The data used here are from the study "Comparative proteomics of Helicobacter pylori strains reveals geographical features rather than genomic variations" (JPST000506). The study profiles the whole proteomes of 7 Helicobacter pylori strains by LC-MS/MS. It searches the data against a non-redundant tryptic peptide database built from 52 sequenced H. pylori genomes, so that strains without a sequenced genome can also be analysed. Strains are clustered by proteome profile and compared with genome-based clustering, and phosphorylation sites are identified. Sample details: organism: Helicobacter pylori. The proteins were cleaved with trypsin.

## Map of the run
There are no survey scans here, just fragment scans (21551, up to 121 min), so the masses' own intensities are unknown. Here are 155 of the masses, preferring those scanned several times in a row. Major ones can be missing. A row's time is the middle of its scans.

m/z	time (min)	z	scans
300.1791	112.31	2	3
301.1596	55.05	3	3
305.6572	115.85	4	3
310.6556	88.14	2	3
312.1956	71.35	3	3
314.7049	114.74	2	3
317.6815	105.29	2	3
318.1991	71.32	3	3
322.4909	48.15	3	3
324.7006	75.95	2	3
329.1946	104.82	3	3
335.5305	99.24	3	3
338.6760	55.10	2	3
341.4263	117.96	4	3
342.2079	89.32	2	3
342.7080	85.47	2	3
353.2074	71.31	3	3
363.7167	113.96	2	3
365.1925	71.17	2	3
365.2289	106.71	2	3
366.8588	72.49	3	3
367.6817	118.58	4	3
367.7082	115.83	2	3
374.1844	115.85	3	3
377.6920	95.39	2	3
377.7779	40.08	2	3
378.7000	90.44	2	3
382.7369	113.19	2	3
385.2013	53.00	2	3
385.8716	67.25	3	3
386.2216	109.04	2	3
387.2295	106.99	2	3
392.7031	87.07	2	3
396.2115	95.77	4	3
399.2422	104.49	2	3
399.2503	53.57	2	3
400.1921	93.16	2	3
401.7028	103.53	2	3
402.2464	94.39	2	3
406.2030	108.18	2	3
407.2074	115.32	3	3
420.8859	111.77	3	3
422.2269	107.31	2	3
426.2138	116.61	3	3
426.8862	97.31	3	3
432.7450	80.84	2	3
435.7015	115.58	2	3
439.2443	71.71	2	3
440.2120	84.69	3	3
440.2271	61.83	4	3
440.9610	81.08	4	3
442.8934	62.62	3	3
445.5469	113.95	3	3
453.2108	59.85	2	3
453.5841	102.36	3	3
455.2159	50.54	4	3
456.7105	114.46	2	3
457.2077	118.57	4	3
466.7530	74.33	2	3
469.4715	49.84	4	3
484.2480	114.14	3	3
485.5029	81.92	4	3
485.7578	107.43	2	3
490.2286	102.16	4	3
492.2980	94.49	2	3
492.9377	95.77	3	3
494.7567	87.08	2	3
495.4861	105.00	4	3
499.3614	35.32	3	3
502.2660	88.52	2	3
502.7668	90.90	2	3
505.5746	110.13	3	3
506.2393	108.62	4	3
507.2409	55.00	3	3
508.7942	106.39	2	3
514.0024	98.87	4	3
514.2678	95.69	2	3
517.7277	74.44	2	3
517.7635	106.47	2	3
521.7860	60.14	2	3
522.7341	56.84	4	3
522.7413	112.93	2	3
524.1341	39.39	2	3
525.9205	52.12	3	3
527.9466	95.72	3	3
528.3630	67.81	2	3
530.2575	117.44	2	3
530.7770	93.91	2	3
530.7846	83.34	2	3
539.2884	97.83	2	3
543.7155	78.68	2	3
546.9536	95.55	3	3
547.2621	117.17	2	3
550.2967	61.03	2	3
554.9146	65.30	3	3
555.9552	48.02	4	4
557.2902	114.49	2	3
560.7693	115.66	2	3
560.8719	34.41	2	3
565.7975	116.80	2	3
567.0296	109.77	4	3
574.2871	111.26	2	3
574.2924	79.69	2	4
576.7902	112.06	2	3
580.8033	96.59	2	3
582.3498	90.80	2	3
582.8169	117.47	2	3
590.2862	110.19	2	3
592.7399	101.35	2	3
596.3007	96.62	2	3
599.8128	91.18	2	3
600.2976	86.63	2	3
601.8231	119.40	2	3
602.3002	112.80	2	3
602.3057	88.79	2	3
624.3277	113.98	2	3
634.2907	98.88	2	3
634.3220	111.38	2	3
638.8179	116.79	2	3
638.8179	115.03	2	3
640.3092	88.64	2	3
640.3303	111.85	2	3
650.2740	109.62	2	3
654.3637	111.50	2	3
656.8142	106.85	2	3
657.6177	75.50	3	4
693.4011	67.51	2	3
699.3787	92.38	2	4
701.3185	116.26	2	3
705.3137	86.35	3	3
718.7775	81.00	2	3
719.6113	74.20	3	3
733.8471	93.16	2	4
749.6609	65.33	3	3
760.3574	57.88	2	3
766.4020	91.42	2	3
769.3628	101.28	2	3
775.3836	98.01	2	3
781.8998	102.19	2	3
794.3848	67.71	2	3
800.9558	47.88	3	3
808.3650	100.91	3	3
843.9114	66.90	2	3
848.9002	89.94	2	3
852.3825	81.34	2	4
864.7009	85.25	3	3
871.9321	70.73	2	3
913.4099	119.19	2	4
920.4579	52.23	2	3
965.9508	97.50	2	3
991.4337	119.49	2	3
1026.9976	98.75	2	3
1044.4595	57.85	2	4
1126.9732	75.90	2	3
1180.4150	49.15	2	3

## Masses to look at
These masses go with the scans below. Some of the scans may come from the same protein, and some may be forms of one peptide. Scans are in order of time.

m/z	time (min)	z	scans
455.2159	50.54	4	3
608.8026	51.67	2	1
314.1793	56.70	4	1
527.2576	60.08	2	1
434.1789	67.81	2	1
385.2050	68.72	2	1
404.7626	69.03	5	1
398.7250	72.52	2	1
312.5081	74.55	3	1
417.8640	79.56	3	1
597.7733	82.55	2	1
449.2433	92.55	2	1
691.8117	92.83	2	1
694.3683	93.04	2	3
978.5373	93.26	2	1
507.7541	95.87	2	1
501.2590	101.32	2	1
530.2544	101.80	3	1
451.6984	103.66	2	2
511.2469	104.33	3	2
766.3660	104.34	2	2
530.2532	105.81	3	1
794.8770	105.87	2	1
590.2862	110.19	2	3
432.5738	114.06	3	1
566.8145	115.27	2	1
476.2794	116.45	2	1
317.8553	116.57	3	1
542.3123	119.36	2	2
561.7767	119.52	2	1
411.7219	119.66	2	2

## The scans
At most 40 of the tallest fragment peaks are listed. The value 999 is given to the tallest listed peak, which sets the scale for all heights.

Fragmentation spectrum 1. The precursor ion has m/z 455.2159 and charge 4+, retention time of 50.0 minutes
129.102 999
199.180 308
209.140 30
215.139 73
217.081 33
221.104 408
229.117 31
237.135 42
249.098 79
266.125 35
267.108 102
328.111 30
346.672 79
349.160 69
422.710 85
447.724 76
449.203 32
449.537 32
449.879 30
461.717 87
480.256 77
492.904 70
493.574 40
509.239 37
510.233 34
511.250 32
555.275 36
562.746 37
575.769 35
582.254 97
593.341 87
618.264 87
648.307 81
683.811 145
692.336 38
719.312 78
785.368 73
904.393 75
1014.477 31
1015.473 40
Peptide call: not identified

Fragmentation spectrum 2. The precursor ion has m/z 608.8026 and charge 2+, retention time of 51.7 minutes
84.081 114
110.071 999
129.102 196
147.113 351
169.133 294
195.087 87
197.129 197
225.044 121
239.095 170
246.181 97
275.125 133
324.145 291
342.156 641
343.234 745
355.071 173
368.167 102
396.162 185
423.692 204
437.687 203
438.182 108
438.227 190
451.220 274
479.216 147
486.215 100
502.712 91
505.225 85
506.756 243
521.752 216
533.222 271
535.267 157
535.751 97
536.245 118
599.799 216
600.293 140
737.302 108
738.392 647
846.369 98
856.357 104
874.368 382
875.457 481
Peptide call: FGHHGSNHPVK
Probability: 99%
Next best: none found
Identified fragments:
84.081 → immonium K-NH3
110.071 → immonium H
129.102 → y1-H2O
147.113 → y1
169.133 → int PV-CO
195.087 → int GH
197.129 → int PV
246.181 → y2
275.125 → int HH
324.145 → b3-H2O
342.156 → b3
343.234 → y3
396.162 → int HGSN
437.687 → b8^2
438.227 → y8^2
451.220 → a4
479.216 → b4
486.215 → b9^2
506.756 → y9^2
535.267 → y10^2
535.751 → b10^2
599.799 → precursor-H2O^2
600.293 → precursor-NH3^2
738.392 → y7
846.369 → a8
856.357 → b8-H2O
874.368 → b8

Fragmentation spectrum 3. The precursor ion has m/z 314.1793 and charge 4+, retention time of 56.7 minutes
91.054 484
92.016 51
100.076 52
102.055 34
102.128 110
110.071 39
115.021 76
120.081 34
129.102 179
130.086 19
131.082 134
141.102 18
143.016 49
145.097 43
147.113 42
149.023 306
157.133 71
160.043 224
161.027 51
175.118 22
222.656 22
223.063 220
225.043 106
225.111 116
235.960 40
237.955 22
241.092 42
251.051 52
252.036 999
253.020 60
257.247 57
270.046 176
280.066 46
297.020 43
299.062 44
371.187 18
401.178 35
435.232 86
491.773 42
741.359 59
Peptide call: ISAIKDEH[Carbamidomethyl]RK
Probability: 25%
Next best: ISAIKDE[Carbamidomethyl]HRK, 10%; ISAIKD[Carbamidomethyl]EHRK, 5%; other, 60%
Identified fragments for the leading candidate:
102.055 → immonium E
110.071 → immonium H
129.102 → y1-H2O
130.086 → y1-NH3
147.113 → y1
371.187 → y5^2
435.232 → y6^2
491.773 → y7^2
741.359 → y5

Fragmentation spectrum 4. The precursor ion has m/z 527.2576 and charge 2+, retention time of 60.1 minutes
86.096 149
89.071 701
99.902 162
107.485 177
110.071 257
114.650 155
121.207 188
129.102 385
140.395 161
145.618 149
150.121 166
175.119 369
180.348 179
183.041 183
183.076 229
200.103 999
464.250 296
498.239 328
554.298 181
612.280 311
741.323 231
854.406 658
Peptide call: AQLENHADR
Probability: 99%
Next best: none found
Identified fragments:
86.096 → immonium L/I
110.071 → immonium H
175.119 → y1
183.076 → b2-NH3
200.103 → b2
498.239 → y4
612.280 → y5
741.323 → y6
854.406 → y7

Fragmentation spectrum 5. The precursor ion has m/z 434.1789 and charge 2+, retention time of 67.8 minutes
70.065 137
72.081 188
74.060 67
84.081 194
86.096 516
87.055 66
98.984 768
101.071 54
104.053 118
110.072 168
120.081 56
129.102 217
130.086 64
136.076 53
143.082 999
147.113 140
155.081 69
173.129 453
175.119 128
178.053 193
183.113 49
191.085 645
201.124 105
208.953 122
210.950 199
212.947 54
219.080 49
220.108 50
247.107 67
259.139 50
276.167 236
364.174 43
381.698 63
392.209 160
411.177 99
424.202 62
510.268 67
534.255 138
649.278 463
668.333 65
Peptide call: SMDEETR
Probability: 95%
Next best: none found
Identified fragments:
74.060 → immonium T
104.053 → immonium M
175.119 → y1
191.085 → a2
219.080 → b2
259.139 → y2-NH3
276.167 → y2
534.255 → y4
649.278 → y5

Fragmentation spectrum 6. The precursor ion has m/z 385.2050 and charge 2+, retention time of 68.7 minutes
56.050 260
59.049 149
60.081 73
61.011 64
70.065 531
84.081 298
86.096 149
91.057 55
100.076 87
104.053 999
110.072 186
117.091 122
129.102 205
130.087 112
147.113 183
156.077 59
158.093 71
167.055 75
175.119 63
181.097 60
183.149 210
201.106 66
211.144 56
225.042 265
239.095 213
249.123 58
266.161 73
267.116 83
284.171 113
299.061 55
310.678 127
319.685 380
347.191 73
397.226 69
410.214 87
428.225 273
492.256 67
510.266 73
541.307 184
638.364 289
Peptide call: MPLGSHK
Probability: 98%
Next best: none found
Identified fragments:
70.065 → immonium P
84.081 → immonium K-NH3
86.096 → immonium L/I
104.053 → immonium M
110.072 → immonium H
129.102 → y1-H2O
130.087 → y1-NH3
147.113 → y1
183.149 → int PL-CO
201.106 → a2
211.144 → int PL
266.161 → y2-H2O
284.171 → y2
310.678 → y6-H2O^2
319.685 → y6^2
410.214 → y4-H2O
428.225 → y4
492.256 → int PLGSH
541.307 → y5
638.364 → y6

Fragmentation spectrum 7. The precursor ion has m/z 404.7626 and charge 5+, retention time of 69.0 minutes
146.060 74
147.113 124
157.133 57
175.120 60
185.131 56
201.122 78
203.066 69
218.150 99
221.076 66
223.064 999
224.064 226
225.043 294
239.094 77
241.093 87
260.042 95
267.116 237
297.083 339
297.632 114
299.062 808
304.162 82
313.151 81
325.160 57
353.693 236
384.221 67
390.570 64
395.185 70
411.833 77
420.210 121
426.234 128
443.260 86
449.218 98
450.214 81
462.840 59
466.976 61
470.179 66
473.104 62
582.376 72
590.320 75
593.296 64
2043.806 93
Peptide call: none found

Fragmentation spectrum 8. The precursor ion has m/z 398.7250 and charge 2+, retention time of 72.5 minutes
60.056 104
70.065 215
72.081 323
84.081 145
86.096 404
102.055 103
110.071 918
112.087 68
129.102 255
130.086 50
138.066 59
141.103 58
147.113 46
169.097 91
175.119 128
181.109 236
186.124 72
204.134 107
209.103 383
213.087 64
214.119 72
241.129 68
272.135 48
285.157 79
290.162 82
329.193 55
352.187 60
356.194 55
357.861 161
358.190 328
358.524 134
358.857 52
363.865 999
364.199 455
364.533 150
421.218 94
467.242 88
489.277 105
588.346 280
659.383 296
Peptide call: HAVSLNR
Probability: 98%
Next best: none found
Identified fragments:
72.081 → immonium V
86.096 → immonium L/I
110.071 → immonium H
112.087 → immonium R-NH3
175.119 → y1
181.109 → a2
209.103 → b2
272.135 → y2-NH3
290.162 → b3-H2O
489.277 → y4
588.346 → y5
659.383 → y6

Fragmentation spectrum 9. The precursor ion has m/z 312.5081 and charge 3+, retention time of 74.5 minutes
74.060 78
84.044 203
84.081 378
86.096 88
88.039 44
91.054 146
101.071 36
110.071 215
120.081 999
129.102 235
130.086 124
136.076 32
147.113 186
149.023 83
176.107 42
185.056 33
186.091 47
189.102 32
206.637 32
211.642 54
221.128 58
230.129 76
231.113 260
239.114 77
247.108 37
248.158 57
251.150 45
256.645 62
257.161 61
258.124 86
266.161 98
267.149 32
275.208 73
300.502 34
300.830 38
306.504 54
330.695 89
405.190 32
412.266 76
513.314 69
Peptide call: QFFTHKK
Probability: 99%
Next best: none found
Identified fragments:
74.060 → y1^2
84.044 → immonium Q-NH3
84.081 → immonium K-NH3
101.071 → a1
110.071 → immonium H
120.081 → immonium F
129.102 → y1-H2O
130.086 → y1-NH3
147.113 → y1
206.637 → y3^2
239.114 → int TH
248.158 → y4-H2O^2
257.161 → y4^2
258.124 → b2-H2O
266.161 → int HK
275.208 → y2
306.504 → precursor-H2O^3
330.695 → y5^2
405.190 → b3-H2O
412.266 → y3
513.314 → y4

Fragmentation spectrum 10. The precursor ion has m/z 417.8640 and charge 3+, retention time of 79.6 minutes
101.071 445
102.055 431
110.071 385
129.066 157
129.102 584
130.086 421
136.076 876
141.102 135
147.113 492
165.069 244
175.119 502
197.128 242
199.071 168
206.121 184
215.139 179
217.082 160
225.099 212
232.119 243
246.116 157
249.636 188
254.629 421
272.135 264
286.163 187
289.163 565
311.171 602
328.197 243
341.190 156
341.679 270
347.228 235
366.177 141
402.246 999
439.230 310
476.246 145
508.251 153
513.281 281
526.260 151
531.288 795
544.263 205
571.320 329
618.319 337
Peptide call: M[Oxidation]QNYQSHSIK
Probability: 90%
Next best: none found
Identified fragments:
101.071 → immonium Q
110.071 → immonium H
129.102 → y1-H2O
130.086 → y1-NH3
136.076 → immonium Y
147.113 → y1
286.163 → y5^2
341.190 → y6-H2O^2
341.679 → y6-NH3^2
347.228 → y3
544.263 → y9-NH3^2
571.320 → y5

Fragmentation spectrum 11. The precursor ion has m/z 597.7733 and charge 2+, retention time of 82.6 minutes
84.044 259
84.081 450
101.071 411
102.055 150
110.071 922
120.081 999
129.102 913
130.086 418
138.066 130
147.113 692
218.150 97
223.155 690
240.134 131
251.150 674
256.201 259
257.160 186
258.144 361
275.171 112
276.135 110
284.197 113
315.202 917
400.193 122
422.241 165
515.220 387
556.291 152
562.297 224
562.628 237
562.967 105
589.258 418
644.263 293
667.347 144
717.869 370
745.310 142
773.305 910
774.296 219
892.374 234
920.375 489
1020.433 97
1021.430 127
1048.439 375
Peptide call: RQDDEEFQK
Probability: 99%
Next best: none found
Identified fragments:
84.044 → immonium E-H2O
84.081 → immonium K-NH3
101.071 → immonium Q
102.055 → immonium E
120.081 → immonium F
129.102 → y1-H2O
130.086 → y1-NH3
147.113 → y1
257.160 → y2-H2O
258.144 → y2-NH3
275.171 → y2
276.135 → int FQ
400.193 → b3
422.241 → y3
515.220 → b4
589.258 → precursor-NH3^2
644.263 → b5
745.310 → a6
773.305 → b6
892.374 → y7-H2O
920.375 → b7
1020.433 → y8-H2O
1048.439 → b8

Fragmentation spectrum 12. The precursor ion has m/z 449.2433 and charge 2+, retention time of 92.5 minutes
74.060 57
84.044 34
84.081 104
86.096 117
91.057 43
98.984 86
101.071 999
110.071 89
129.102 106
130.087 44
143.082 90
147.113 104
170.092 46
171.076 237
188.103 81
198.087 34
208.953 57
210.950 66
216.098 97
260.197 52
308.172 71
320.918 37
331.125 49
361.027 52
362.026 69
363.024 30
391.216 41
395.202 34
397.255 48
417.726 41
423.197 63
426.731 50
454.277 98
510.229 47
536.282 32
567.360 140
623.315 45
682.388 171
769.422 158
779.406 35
Peptide call: [Carbamidomethyl]-ASDLGHLK
Probability: 85%
Next best: other, 15%
Identified fragments:
84.081 → immonium K-NH3
86.096 → immonium L/I
101.071 → a1
110.071 → immonium H
129.102 → y1-H2O
130.087 → y1-NH3
147.113 → y1
188.103 → a2
198.087 → b2-H2O
216.098 → b2
260.197 → y2
308.172 → int LGH
331.125 → b3
397.255 → y3
423.197 → int DLGH
454.277 → y4
567.360 → y5
682.388 → y6
769.422 → y7

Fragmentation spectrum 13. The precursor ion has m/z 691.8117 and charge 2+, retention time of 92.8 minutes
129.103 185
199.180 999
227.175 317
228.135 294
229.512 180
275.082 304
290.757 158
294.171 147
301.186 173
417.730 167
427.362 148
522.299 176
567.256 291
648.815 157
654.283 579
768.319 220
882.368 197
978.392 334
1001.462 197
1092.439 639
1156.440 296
Peptide call: ILNC[Carbamidomethyl]NNSGTSM[Oxidation]R
Probability: 90%
Next best: none found
Identified fragments:
199.180 → a2
227.175 → b2
228.135 → int LN
275.082 → int NC[Carbamidomethyl]
567.256 → y5
654.283 → y6
768.319 → y7
882.368 → y8
1092.439 → y10-CH4SO
1156.440 → y10

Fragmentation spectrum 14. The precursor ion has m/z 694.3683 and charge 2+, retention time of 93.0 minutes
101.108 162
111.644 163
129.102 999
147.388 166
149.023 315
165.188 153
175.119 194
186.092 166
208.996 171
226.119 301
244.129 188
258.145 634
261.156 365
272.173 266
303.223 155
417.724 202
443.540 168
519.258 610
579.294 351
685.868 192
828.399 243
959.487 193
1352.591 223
Peptide call: not identified

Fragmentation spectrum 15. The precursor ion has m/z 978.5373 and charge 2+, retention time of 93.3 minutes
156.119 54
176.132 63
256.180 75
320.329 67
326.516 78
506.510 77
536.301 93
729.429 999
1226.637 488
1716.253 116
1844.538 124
Peptide call: not identified

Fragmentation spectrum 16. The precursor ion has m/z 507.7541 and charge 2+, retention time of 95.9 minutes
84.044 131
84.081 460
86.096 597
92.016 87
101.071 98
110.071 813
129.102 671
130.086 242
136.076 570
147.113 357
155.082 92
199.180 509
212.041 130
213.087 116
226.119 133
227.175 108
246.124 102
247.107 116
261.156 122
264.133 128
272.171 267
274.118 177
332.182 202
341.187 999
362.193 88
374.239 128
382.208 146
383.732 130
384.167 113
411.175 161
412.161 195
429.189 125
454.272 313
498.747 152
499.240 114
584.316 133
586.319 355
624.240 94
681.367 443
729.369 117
Peptide call: QYHPDLNK
Probability: 99%
Next best: none found
Identified fragments:
84.044 → immonium Q-NH3
84.081 → immonium K-NH3
86.096 → immonium L/I
101.071 → a1
110.071 → immonium H
129.102 → y1-H2O
130.086 → y1-NH3
136.076 → immonium Y
147.113 → y1
213.087 → int PD
261.156 → y2
264.133 → a2
274.118 → b2-H2O
362.193 → y6^2
374.239 → y3
411.175 → b3-H2O
412.161 → b3-NH3
429.189 → b3
498.747 → precursor-H2O^2
499.240 → precursor-NH3^2
586.319 → y5
624.240 → b5-NH3

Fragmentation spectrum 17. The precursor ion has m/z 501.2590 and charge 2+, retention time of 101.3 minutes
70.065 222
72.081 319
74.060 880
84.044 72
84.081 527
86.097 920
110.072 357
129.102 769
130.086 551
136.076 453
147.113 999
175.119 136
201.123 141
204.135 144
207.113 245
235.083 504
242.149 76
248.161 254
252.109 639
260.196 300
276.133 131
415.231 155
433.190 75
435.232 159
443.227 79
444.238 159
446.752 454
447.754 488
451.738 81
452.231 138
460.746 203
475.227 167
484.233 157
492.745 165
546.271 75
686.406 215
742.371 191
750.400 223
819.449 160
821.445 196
Peptide call: NHTEIM[Oxidation]LK
Probability: 98%
Next best: none found
Identified fragments:
74.060 → immonium T
84.044 → immonium E-H2O
84.081 → immonium K-NH3
86.097 → immonium L/I
110.072 → immonium H
129.102 → y1-H2O
130.086 → y1-NH3
147.113 → y1
235.083 → b2-NH3
252.109 → b2
260.196 → y2
435.232 → y7-H2O^2
444.238 → y7^2
492.745 → precursor-NH3^2
686.406 → y6-CH4SO
750.400 → y6

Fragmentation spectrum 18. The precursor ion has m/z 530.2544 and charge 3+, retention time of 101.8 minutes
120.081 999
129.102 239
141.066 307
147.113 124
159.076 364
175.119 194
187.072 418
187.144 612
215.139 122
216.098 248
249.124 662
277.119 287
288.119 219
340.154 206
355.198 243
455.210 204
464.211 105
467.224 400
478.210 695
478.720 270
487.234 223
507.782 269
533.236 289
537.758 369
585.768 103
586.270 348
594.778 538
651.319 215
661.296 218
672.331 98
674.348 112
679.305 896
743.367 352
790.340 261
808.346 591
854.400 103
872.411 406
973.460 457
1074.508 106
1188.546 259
Peptide call: ADTINTTEATH[Carbamidomethyl]ETK
Probability: 55%
Next best: ADTINTTEATHE[Carbamidomethyl]TK, 20%; other, 25%
Identified fragments for the leading candidate:
129.102 → y1-H2O
147.113 → y1
159.076 → a2
187.072 → b2
288.119 → b3
478.720 → y8-NH3^2
487.234 → y8^2
537.758 → y9^2
585.768 → y10-H2O^2
586.270 → y10-NH3^2
594.778 → y10^2
651.319 → y11^2
672.331 → y5
743.367 → y6
854.400 → y7-H2O
872.411 → y7
973.460 → y8
1074.508 → y9
1188.546 → y10

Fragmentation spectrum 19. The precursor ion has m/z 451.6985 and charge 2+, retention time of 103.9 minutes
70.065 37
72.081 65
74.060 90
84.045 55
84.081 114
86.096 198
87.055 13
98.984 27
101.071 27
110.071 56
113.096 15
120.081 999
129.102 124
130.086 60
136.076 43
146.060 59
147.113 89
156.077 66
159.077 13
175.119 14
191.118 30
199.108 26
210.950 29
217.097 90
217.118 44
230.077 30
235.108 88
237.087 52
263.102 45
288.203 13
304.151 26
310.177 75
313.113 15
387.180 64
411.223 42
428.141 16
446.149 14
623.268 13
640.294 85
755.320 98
Peptide call: FDNDTYK
Probability: 99%
Next best: none found
Identified fragments:
74.060 → immonium T
84.081 → immonium K-NH3
87.055 → immonium N
120.081 → immonium F
129.102 → y1-H2O
130.086 → y1-NH3
136.076 → immonium Y
147.113 → y1
230.077 → int DN
235.108 → a2
263.102 → b2
310.177 → y2
411.223 → y3
446.149 → int DNDT
623.268 → y5-NH3
640.294 → y5
755.320 → y6

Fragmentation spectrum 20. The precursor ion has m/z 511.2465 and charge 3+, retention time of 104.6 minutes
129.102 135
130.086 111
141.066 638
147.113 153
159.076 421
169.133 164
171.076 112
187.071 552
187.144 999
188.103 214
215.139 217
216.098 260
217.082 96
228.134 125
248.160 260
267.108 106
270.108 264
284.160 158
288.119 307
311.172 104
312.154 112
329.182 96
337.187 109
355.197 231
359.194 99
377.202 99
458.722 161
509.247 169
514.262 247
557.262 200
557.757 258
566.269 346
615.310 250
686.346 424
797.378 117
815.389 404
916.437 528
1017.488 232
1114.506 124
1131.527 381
Peptide call: ADTINTTEATHETK
Probability: 99%
Next best: none found
Identified fragments:
129.102 → y1-H2O
130.086 → y1-NH3
147.113 → y1
159.076 → a2
187.071 → b2
187.144 → int TI-CO
188.103 → int NT-CO
215.139 → int TI
216.098 → int NT
217.082 → int DT
228.134 → int IN
248.160 → y2
267.108 → int HE
270.108 → b3-H2O
288.119 → b3
311.172 → int TIN-H2O
329.182 → int TIN
359.194 → y3-H2O
377.202 → y3
458.722 → y8^2
509.247 → y9^2
514.262 → y4
557.262 → y10-H2O^2
557.757 → y10-NH3^2
566.269 → y10^2
615.310 → y5
686.346 → y6
797.378 → y7-H2O
815.389 → y7
916.437 → y8
1017.488 → y9
1114.506 → y10-NH3
1131.527 → y10

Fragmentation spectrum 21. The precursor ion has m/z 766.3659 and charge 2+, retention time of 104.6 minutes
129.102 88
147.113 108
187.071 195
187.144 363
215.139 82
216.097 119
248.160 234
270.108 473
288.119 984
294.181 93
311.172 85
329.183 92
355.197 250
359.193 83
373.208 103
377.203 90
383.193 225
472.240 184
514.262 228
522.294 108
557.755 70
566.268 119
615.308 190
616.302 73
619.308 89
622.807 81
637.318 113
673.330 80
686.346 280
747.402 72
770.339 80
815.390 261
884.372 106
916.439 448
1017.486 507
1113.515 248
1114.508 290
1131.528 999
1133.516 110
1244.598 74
The same neutral mass as scan 20, in a different charge state and at about the same time. Shared peaks include that scan's y4, y5, y6, y7, y8, y9, y10 and y10^2.
Peptide call: ADTINTTEATHETK
Probability: 99%
Next best: none found
Identified fragments:
129.102 → y1-H2O
147.113 → y1
187.071 → b2
187.144 → int TI-CO
215.139 → int TI
216.097 → int NT
248.160 → y2
270.108 → b3-H2O
288.119 → b3
311.172 → int TIN-H2O
329.183 → int TIN
359.193 → y3-H2O
377.203 → y3
383.193 → b4-H2O
514.262 → y4
557.755 → y10-NH3^2
566.268 → y10^2
615.308 → y5
622.807 → y11^2
673.330 → y12^2
686.346 → y6
815.390 → y7
916.439 → y8
1017.486 → y9
1113.515 → y10-H2O
1114.508 → y10-NH3
1131.528 → y10

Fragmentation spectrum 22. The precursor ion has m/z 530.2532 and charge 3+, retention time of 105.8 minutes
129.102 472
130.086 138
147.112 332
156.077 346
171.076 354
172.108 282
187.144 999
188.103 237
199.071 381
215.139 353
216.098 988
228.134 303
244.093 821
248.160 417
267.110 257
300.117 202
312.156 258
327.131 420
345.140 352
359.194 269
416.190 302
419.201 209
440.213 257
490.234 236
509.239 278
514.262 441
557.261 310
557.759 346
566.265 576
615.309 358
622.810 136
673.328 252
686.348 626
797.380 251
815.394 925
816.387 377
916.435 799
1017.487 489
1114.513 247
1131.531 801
Relative to scan 20, this peptide measures about 57.02 Da heavier. Shared peaks include scan 20's y5, y6, y7, y8, y9, y9^2, y10 and y10^2. Shifted by that mass: that scan's b2 to 244.093, b3 to 345.140.
Peptide call: [Carbamidomethyl]-ADTINTTEATHETK
Probability: 65%
Next best: AD[Carbamidomethyl]TINTTEATHETK, 5%; other, 30%
Identified fragments for the leading candidate:
129.102 → y1-H2O
130.086 → y1-NH3
147.112 → y1
187.144 → int TI-CO
215.139 → int TI
216.098 → a2
228.134 → int IN
244.093 → b2
248.160 → y2
267.110 → int HE
327.131 → b3-H2O
345.140 → b3
359.194 → y3-H2O
440.213 → b4-H2O
509.239 → y9^2
514.262 → y4
557.261 → y10-H2O^2
557.759 → y10-NH3^2
566.265 → y10^2
615.309 → y5
622.810 → y11^2
686.348 → y6
797.380 → y7-H2O
815.394 → y7
916.435 → y8
1017.487 → y9
1114.513 → y10-NH3
1131.531 → y10

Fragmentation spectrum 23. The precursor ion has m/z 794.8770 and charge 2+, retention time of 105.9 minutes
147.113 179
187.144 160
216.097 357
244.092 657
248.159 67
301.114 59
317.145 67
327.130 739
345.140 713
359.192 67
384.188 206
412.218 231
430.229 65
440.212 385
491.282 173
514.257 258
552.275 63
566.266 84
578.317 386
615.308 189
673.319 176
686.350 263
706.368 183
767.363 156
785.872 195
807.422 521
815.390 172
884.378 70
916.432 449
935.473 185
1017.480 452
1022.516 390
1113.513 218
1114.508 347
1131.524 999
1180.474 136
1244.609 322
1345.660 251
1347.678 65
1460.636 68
Relative to scan 20, the neutral mass is about 57.02 Da heavier. Shared peaks include scan 20's y4, y5, y6, y7, y8, y9, y10 and y10^2. Moved by the same mass: scan 20's b2 to 244.092, b3 to 345.140.
Peptide call: [Carbamidomethyl]-ADTINTTEATHETK
Probability: 75%
Next best: other, 25%
Identified fragments:
147.113 → y1
216.097 → a2
244.092 → b2
248.159 → y2
317.145 → a3
327.130 → b3-H2O
345.140 → b3
359.192 → y3-H2O
430.229 → int TINT
440.212 → b4-H2O
514.257 → y4
566.266 → y10^2
615.308 → y5
673.319 → b6
686.350 → y6
785.872 → precursor-H2O^2
815.390 → y7
916.432 → y8
1017.480 → y9
1113.513 → y10-H2O
1114.508 → y10-NH3
1131.524 → y10
1244.609 → y11
1345.660 → y12

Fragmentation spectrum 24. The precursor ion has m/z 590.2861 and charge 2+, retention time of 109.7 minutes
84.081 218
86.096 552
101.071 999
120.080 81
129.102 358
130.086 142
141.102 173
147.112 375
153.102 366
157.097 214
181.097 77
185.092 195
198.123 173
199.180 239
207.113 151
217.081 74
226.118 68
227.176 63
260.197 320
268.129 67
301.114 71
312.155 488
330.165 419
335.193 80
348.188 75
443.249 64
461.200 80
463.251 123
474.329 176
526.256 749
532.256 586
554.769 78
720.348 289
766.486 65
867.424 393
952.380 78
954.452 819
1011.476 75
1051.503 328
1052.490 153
Peptide call: unknown

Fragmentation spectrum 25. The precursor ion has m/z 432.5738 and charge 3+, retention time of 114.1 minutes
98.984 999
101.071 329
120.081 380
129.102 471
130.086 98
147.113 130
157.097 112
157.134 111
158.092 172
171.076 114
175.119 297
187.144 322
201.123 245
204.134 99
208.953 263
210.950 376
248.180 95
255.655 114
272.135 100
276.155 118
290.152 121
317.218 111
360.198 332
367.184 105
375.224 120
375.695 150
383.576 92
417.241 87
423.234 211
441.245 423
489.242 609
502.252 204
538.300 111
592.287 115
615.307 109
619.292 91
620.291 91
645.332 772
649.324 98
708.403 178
Peptide call: KQPSPIGVEANR
Probability: 99%
Next best: none found
Identified fragments:
101.071 → immonium Q
120.081 → b2-H2O^2
158.092 → y1-NH3
175.119 → y1
272.135 → y2-NH3
360.198 → y3
423.234 → b4-H2O
441.245 → b4
489.242 → y4
538.300 → b5
645.332 → y6
708.403 → b7

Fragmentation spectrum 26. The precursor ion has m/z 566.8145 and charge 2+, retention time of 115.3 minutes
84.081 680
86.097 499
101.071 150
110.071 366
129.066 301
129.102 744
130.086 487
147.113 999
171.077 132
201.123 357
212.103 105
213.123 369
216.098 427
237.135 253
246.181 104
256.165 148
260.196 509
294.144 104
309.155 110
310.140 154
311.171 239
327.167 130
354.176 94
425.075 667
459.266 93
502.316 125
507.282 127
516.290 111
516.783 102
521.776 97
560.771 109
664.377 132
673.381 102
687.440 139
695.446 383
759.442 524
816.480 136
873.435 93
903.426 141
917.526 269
Peptide call: TNTEK[Carbamidomethyl]LELK
Probability: 70%
Next best: TNTEKLE[Carbamidomethyl]LK, 5%; other, 25%
Identified fragments for the leading candidate:
84.081 → immonium K-NH3
86.097 → immonium L/I
129.102 → y1-H2O
130.086 → y1-NH3
147.113 → y1
216.098 → b2
260.196 → y2
459.266 → y7^2
502.316 → y4
507.282 → y8-H2O^2
516.290 → y8^2
687.440 → y5
816.480 → y6
873.435 → b7
917.526 → y7

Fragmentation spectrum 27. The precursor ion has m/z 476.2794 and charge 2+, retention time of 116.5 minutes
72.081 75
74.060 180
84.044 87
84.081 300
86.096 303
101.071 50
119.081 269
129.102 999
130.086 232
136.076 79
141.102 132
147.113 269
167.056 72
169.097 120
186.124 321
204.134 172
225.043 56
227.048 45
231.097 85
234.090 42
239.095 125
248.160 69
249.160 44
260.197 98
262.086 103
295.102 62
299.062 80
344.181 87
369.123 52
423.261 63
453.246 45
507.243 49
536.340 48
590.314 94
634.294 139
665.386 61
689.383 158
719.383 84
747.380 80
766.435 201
Peptide call: GKTEIYLK
Probability: 99%
Next best: none found
Identified fragments:
74.060 → immonium T
84.044 → immonium E-H2O
84.081 → immonium K-NH3
86.096 → immonium L/I
129.102 → y1-H2O
130.086 → y1-NH3
136.076 → immonium Y
147.113 → y1
169.097 → b2-NH3
186.124 → b2
260.197 → y2
344.181 → int TEI
423.261 → y3
507.243 → int TEIY
536.340 → y4
665.386 → y5
766.435 → y6

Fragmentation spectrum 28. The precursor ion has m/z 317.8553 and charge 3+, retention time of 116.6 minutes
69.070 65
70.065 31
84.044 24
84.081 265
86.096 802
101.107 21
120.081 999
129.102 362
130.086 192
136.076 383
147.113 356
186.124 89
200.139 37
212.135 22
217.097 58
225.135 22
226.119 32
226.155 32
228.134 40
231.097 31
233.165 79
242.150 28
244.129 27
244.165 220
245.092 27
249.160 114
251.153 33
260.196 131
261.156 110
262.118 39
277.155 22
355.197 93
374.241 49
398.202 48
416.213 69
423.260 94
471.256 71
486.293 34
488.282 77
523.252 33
Same neutral mass as scan 27, at another charge and at about the same time. The peaks in common include that scan's b2, y1, y2 and y3.
Peptide call: GKTEIYLK
Probability: 98%
Next best: none found
Identified fragments:
84.044 → immonium E-H2O
84.081 → immonium K-NH3
86.096 → immonium L/I
101.107 → immonium K
129.102 → y1-H2O
130.086 → y1-NH3
136.076 → immonium Y
147.113 → y1
186.124 → b2
212.135 → y3^2
231.097 → int TE
249.160 → int IY-CO
260.196 → y2
277.155 → int IY
398.202 → b4-H2O
416.213 → b4
423.260 → y3

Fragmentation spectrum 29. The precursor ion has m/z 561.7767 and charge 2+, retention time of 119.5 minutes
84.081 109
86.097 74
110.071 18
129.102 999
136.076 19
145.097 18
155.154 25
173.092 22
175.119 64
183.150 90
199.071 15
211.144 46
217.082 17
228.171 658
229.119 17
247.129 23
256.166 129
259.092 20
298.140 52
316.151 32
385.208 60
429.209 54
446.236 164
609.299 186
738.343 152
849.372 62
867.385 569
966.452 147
Peptide call: [Carbamidomethyl]-VVEEYPSSR
Probability: 80%
Next best: other, 20%
Identified fragments:
129.102 → a1
136.076 → immonium Y
175.119 → y1
228.171 → a2
229.119 → int VE
256.166 → b2
259.092 → int EE
385.208 → b3
429.209 → y4-NH3
446.236 → y4
609.299 → y5
738.343 → y6
849.372 → y7-H2O
867.385 → y7
966.452 → y8

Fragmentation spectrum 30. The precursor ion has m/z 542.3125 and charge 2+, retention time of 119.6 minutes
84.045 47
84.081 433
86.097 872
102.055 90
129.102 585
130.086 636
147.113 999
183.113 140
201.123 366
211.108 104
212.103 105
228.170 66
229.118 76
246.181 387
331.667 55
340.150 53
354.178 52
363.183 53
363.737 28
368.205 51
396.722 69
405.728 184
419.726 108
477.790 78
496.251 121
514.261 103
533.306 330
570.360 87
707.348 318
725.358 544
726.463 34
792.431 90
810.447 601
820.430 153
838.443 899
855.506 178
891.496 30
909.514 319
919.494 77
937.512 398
Peptide call: EVERPNIVK
Probability: 99%
Next best: none found
Identified fragments:
84.045 → immonium E-H2O
84.081 → immonium K-NH3
86.097 → immonium L/I
102.055 → a1
129.102 → y1-H2O
130.086 → y1-NH3
147.113 → y1
201.123 → a2
211.108 → b2-H2O
212.103 → int PN
228.170 → y2-H2O
229.118 → b2
246.181 → y2
340.150 → b3-H2O
354.178 → b6-H2O^2
363.183 → b6^2
363.737 → y6^2
368.205 → int RPN
419.726 → b7^2
477.790 → y8^2
496.251 → b4-H2O
514.261 → b4
533.306 → precursor-H2O^2
570.360 → y5
707.348 → b6-H2O
725.358 → b6
726.463 → y6
810.447 → a7
820.430 → b7-H2O
838.443 → b7
855.506 → y7
909.514 → a8
919.494 → b8-H2O
937.512 → b8

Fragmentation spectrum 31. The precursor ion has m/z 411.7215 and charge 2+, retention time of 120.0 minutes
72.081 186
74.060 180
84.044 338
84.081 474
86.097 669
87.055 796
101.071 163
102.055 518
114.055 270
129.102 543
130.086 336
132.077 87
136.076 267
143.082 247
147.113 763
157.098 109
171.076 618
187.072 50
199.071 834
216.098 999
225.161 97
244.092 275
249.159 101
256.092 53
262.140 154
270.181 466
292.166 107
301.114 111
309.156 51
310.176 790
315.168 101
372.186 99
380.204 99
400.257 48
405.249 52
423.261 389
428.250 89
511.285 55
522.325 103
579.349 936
Peptide call: NEGVLYK
Probability: 99%
Next best: none found
Identified fragments:
72.081 → immonium V
84.044 → immonium E-H2O
84.081 → immonium K-NH3
86.097 → immonium L/I
87.055 → a1
102.055 → immonium E
129.102 → y1-H2O
130.086 → y1-NH3
136.076 → immonium Y
147.113 → y1
157.098 → int GV
187.072 → int EG
216.098 → a2
244.092 → b2
270.181 → int GVL
292.166 → y2-H2O
301.114 → b3
310.176 → y2
405.249 → y3-H2O
423.261 → y3
522.325 → y4
579.349 → y5

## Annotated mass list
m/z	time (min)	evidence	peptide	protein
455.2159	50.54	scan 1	unassigned	-
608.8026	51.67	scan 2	FGHHGSNHPVK	carA
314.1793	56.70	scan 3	ISAIKDEH[Carbamidomethyl]RK (only a guess)	edd, if the peptide is right
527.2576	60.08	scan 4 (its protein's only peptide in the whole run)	AQLENHADR	IS701 family transposase (A0A3N5D6W9) (rests on one peptide)
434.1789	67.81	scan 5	SMDEETR	gyrB
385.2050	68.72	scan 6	MPLGSHK	edd
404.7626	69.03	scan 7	unassigned	-
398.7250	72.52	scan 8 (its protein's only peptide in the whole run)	HAVSLNR	Motility associated factor glycosyltransferase family protein (A0A7K1NYW4) (rests on one peptide)
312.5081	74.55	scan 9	QFFTHKK	Outer membrane protein (A0AB74KM56)
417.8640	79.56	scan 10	M[Oxidation]QNYQSHSIK	gyrB
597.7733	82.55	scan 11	RQDDEEFQK	site-specific DNA-methyltransferase (adenine-specific) (A0AAE7APY2)
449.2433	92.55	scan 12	[Carbamidomethyl]-ASDLGHLK	accB
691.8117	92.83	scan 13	ILNC[Carbamidomethyl]NNSGTSM[Oxidation]R	aroA
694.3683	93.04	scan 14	unassigned	-
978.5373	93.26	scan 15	unassigned	-
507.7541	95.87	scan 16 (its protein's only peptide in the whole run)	QYHPDLNK	a variant or close relative of DnaJ domain-containing protein (A0ABD7CBY8) (rests on one peptide)
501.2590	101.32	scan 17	NHTEIM[Oxidation]LK	aroA
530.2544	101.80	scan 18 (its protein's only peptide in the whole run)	ADTINTTEATH[Carbamidomethyl]ETK (uncertain)	cagZeta, if the peptide is right (rests on one peptide)
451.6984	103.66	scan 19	FDNDTYK	gyrB
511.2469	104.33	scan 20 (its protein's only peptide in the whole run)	ADTINTTEATHETK	cagZeta (rests on one peptide)
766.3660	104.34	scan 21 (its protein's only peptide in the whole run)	ADTINTTEATHETK	cagZeta (rests on one peptide)
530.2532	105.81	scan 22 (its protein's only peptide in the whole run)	[Carbamidomethyl]-ADTINTTEATHETK (uncertain)	cagZeta, if the peptide is right (rests on one peptide)
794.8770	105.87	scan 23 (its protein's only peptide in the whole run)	[Carbamidomethyl]-ADTINTTEATHETK (uncertain)	cagZeta, if the peptide is right (rests on one peptide)
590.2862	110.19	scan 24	unassigned	-
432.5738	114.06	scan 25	KQPSPIGVEANR	site-specific DNA-methyltransferase (adenine-specific) (A0AAE7APY2)
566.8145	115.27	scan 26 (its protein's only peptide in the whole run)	TNTEK[Carbamidomethyl]LELK (uncertain)	rpmG, if the peptide is right (rests on one peptide)
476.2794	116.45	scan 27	GKTEIYLK	gyrB
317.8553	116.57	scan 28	GKTEIYLK	gyrB
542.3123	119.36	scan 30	EVERPNIVK	greA
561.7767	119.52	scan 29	[Carbamidomethyl]-VVEEYPSSR (uncertain)	jhp_0217 (or a close relative), if the peptide is right
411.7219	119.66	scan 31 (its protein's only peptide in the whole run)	NEGVLYK	Ubiquinol-cytochrome C chaperone (A0A238GXN9) (rests on one peptide)

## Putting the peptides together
- Scans 5, 10, 19, 27 and 28: 4 peptides of DNA gyrase subunit B (gyrB, P55992). These scans cover residues 1-10, 102-108, 243-249 and 537-544 of its 773 residues.
- Scans 11 and 25: 2 peptides of site-specific DNA-methyltransferase (adenine-specific) (HK440_00055, A0AAE7APY2). These scans cover residues 42-50 and 768-779 of its 1259 residues.
- Scans 13 and 17: 2 peptides of 3-phosphoshikimate 1-carboxyvinyltransferase (aroA, A0AB36KEC4). These scans cover residues 75-86 and 183-190 of its 429 residues.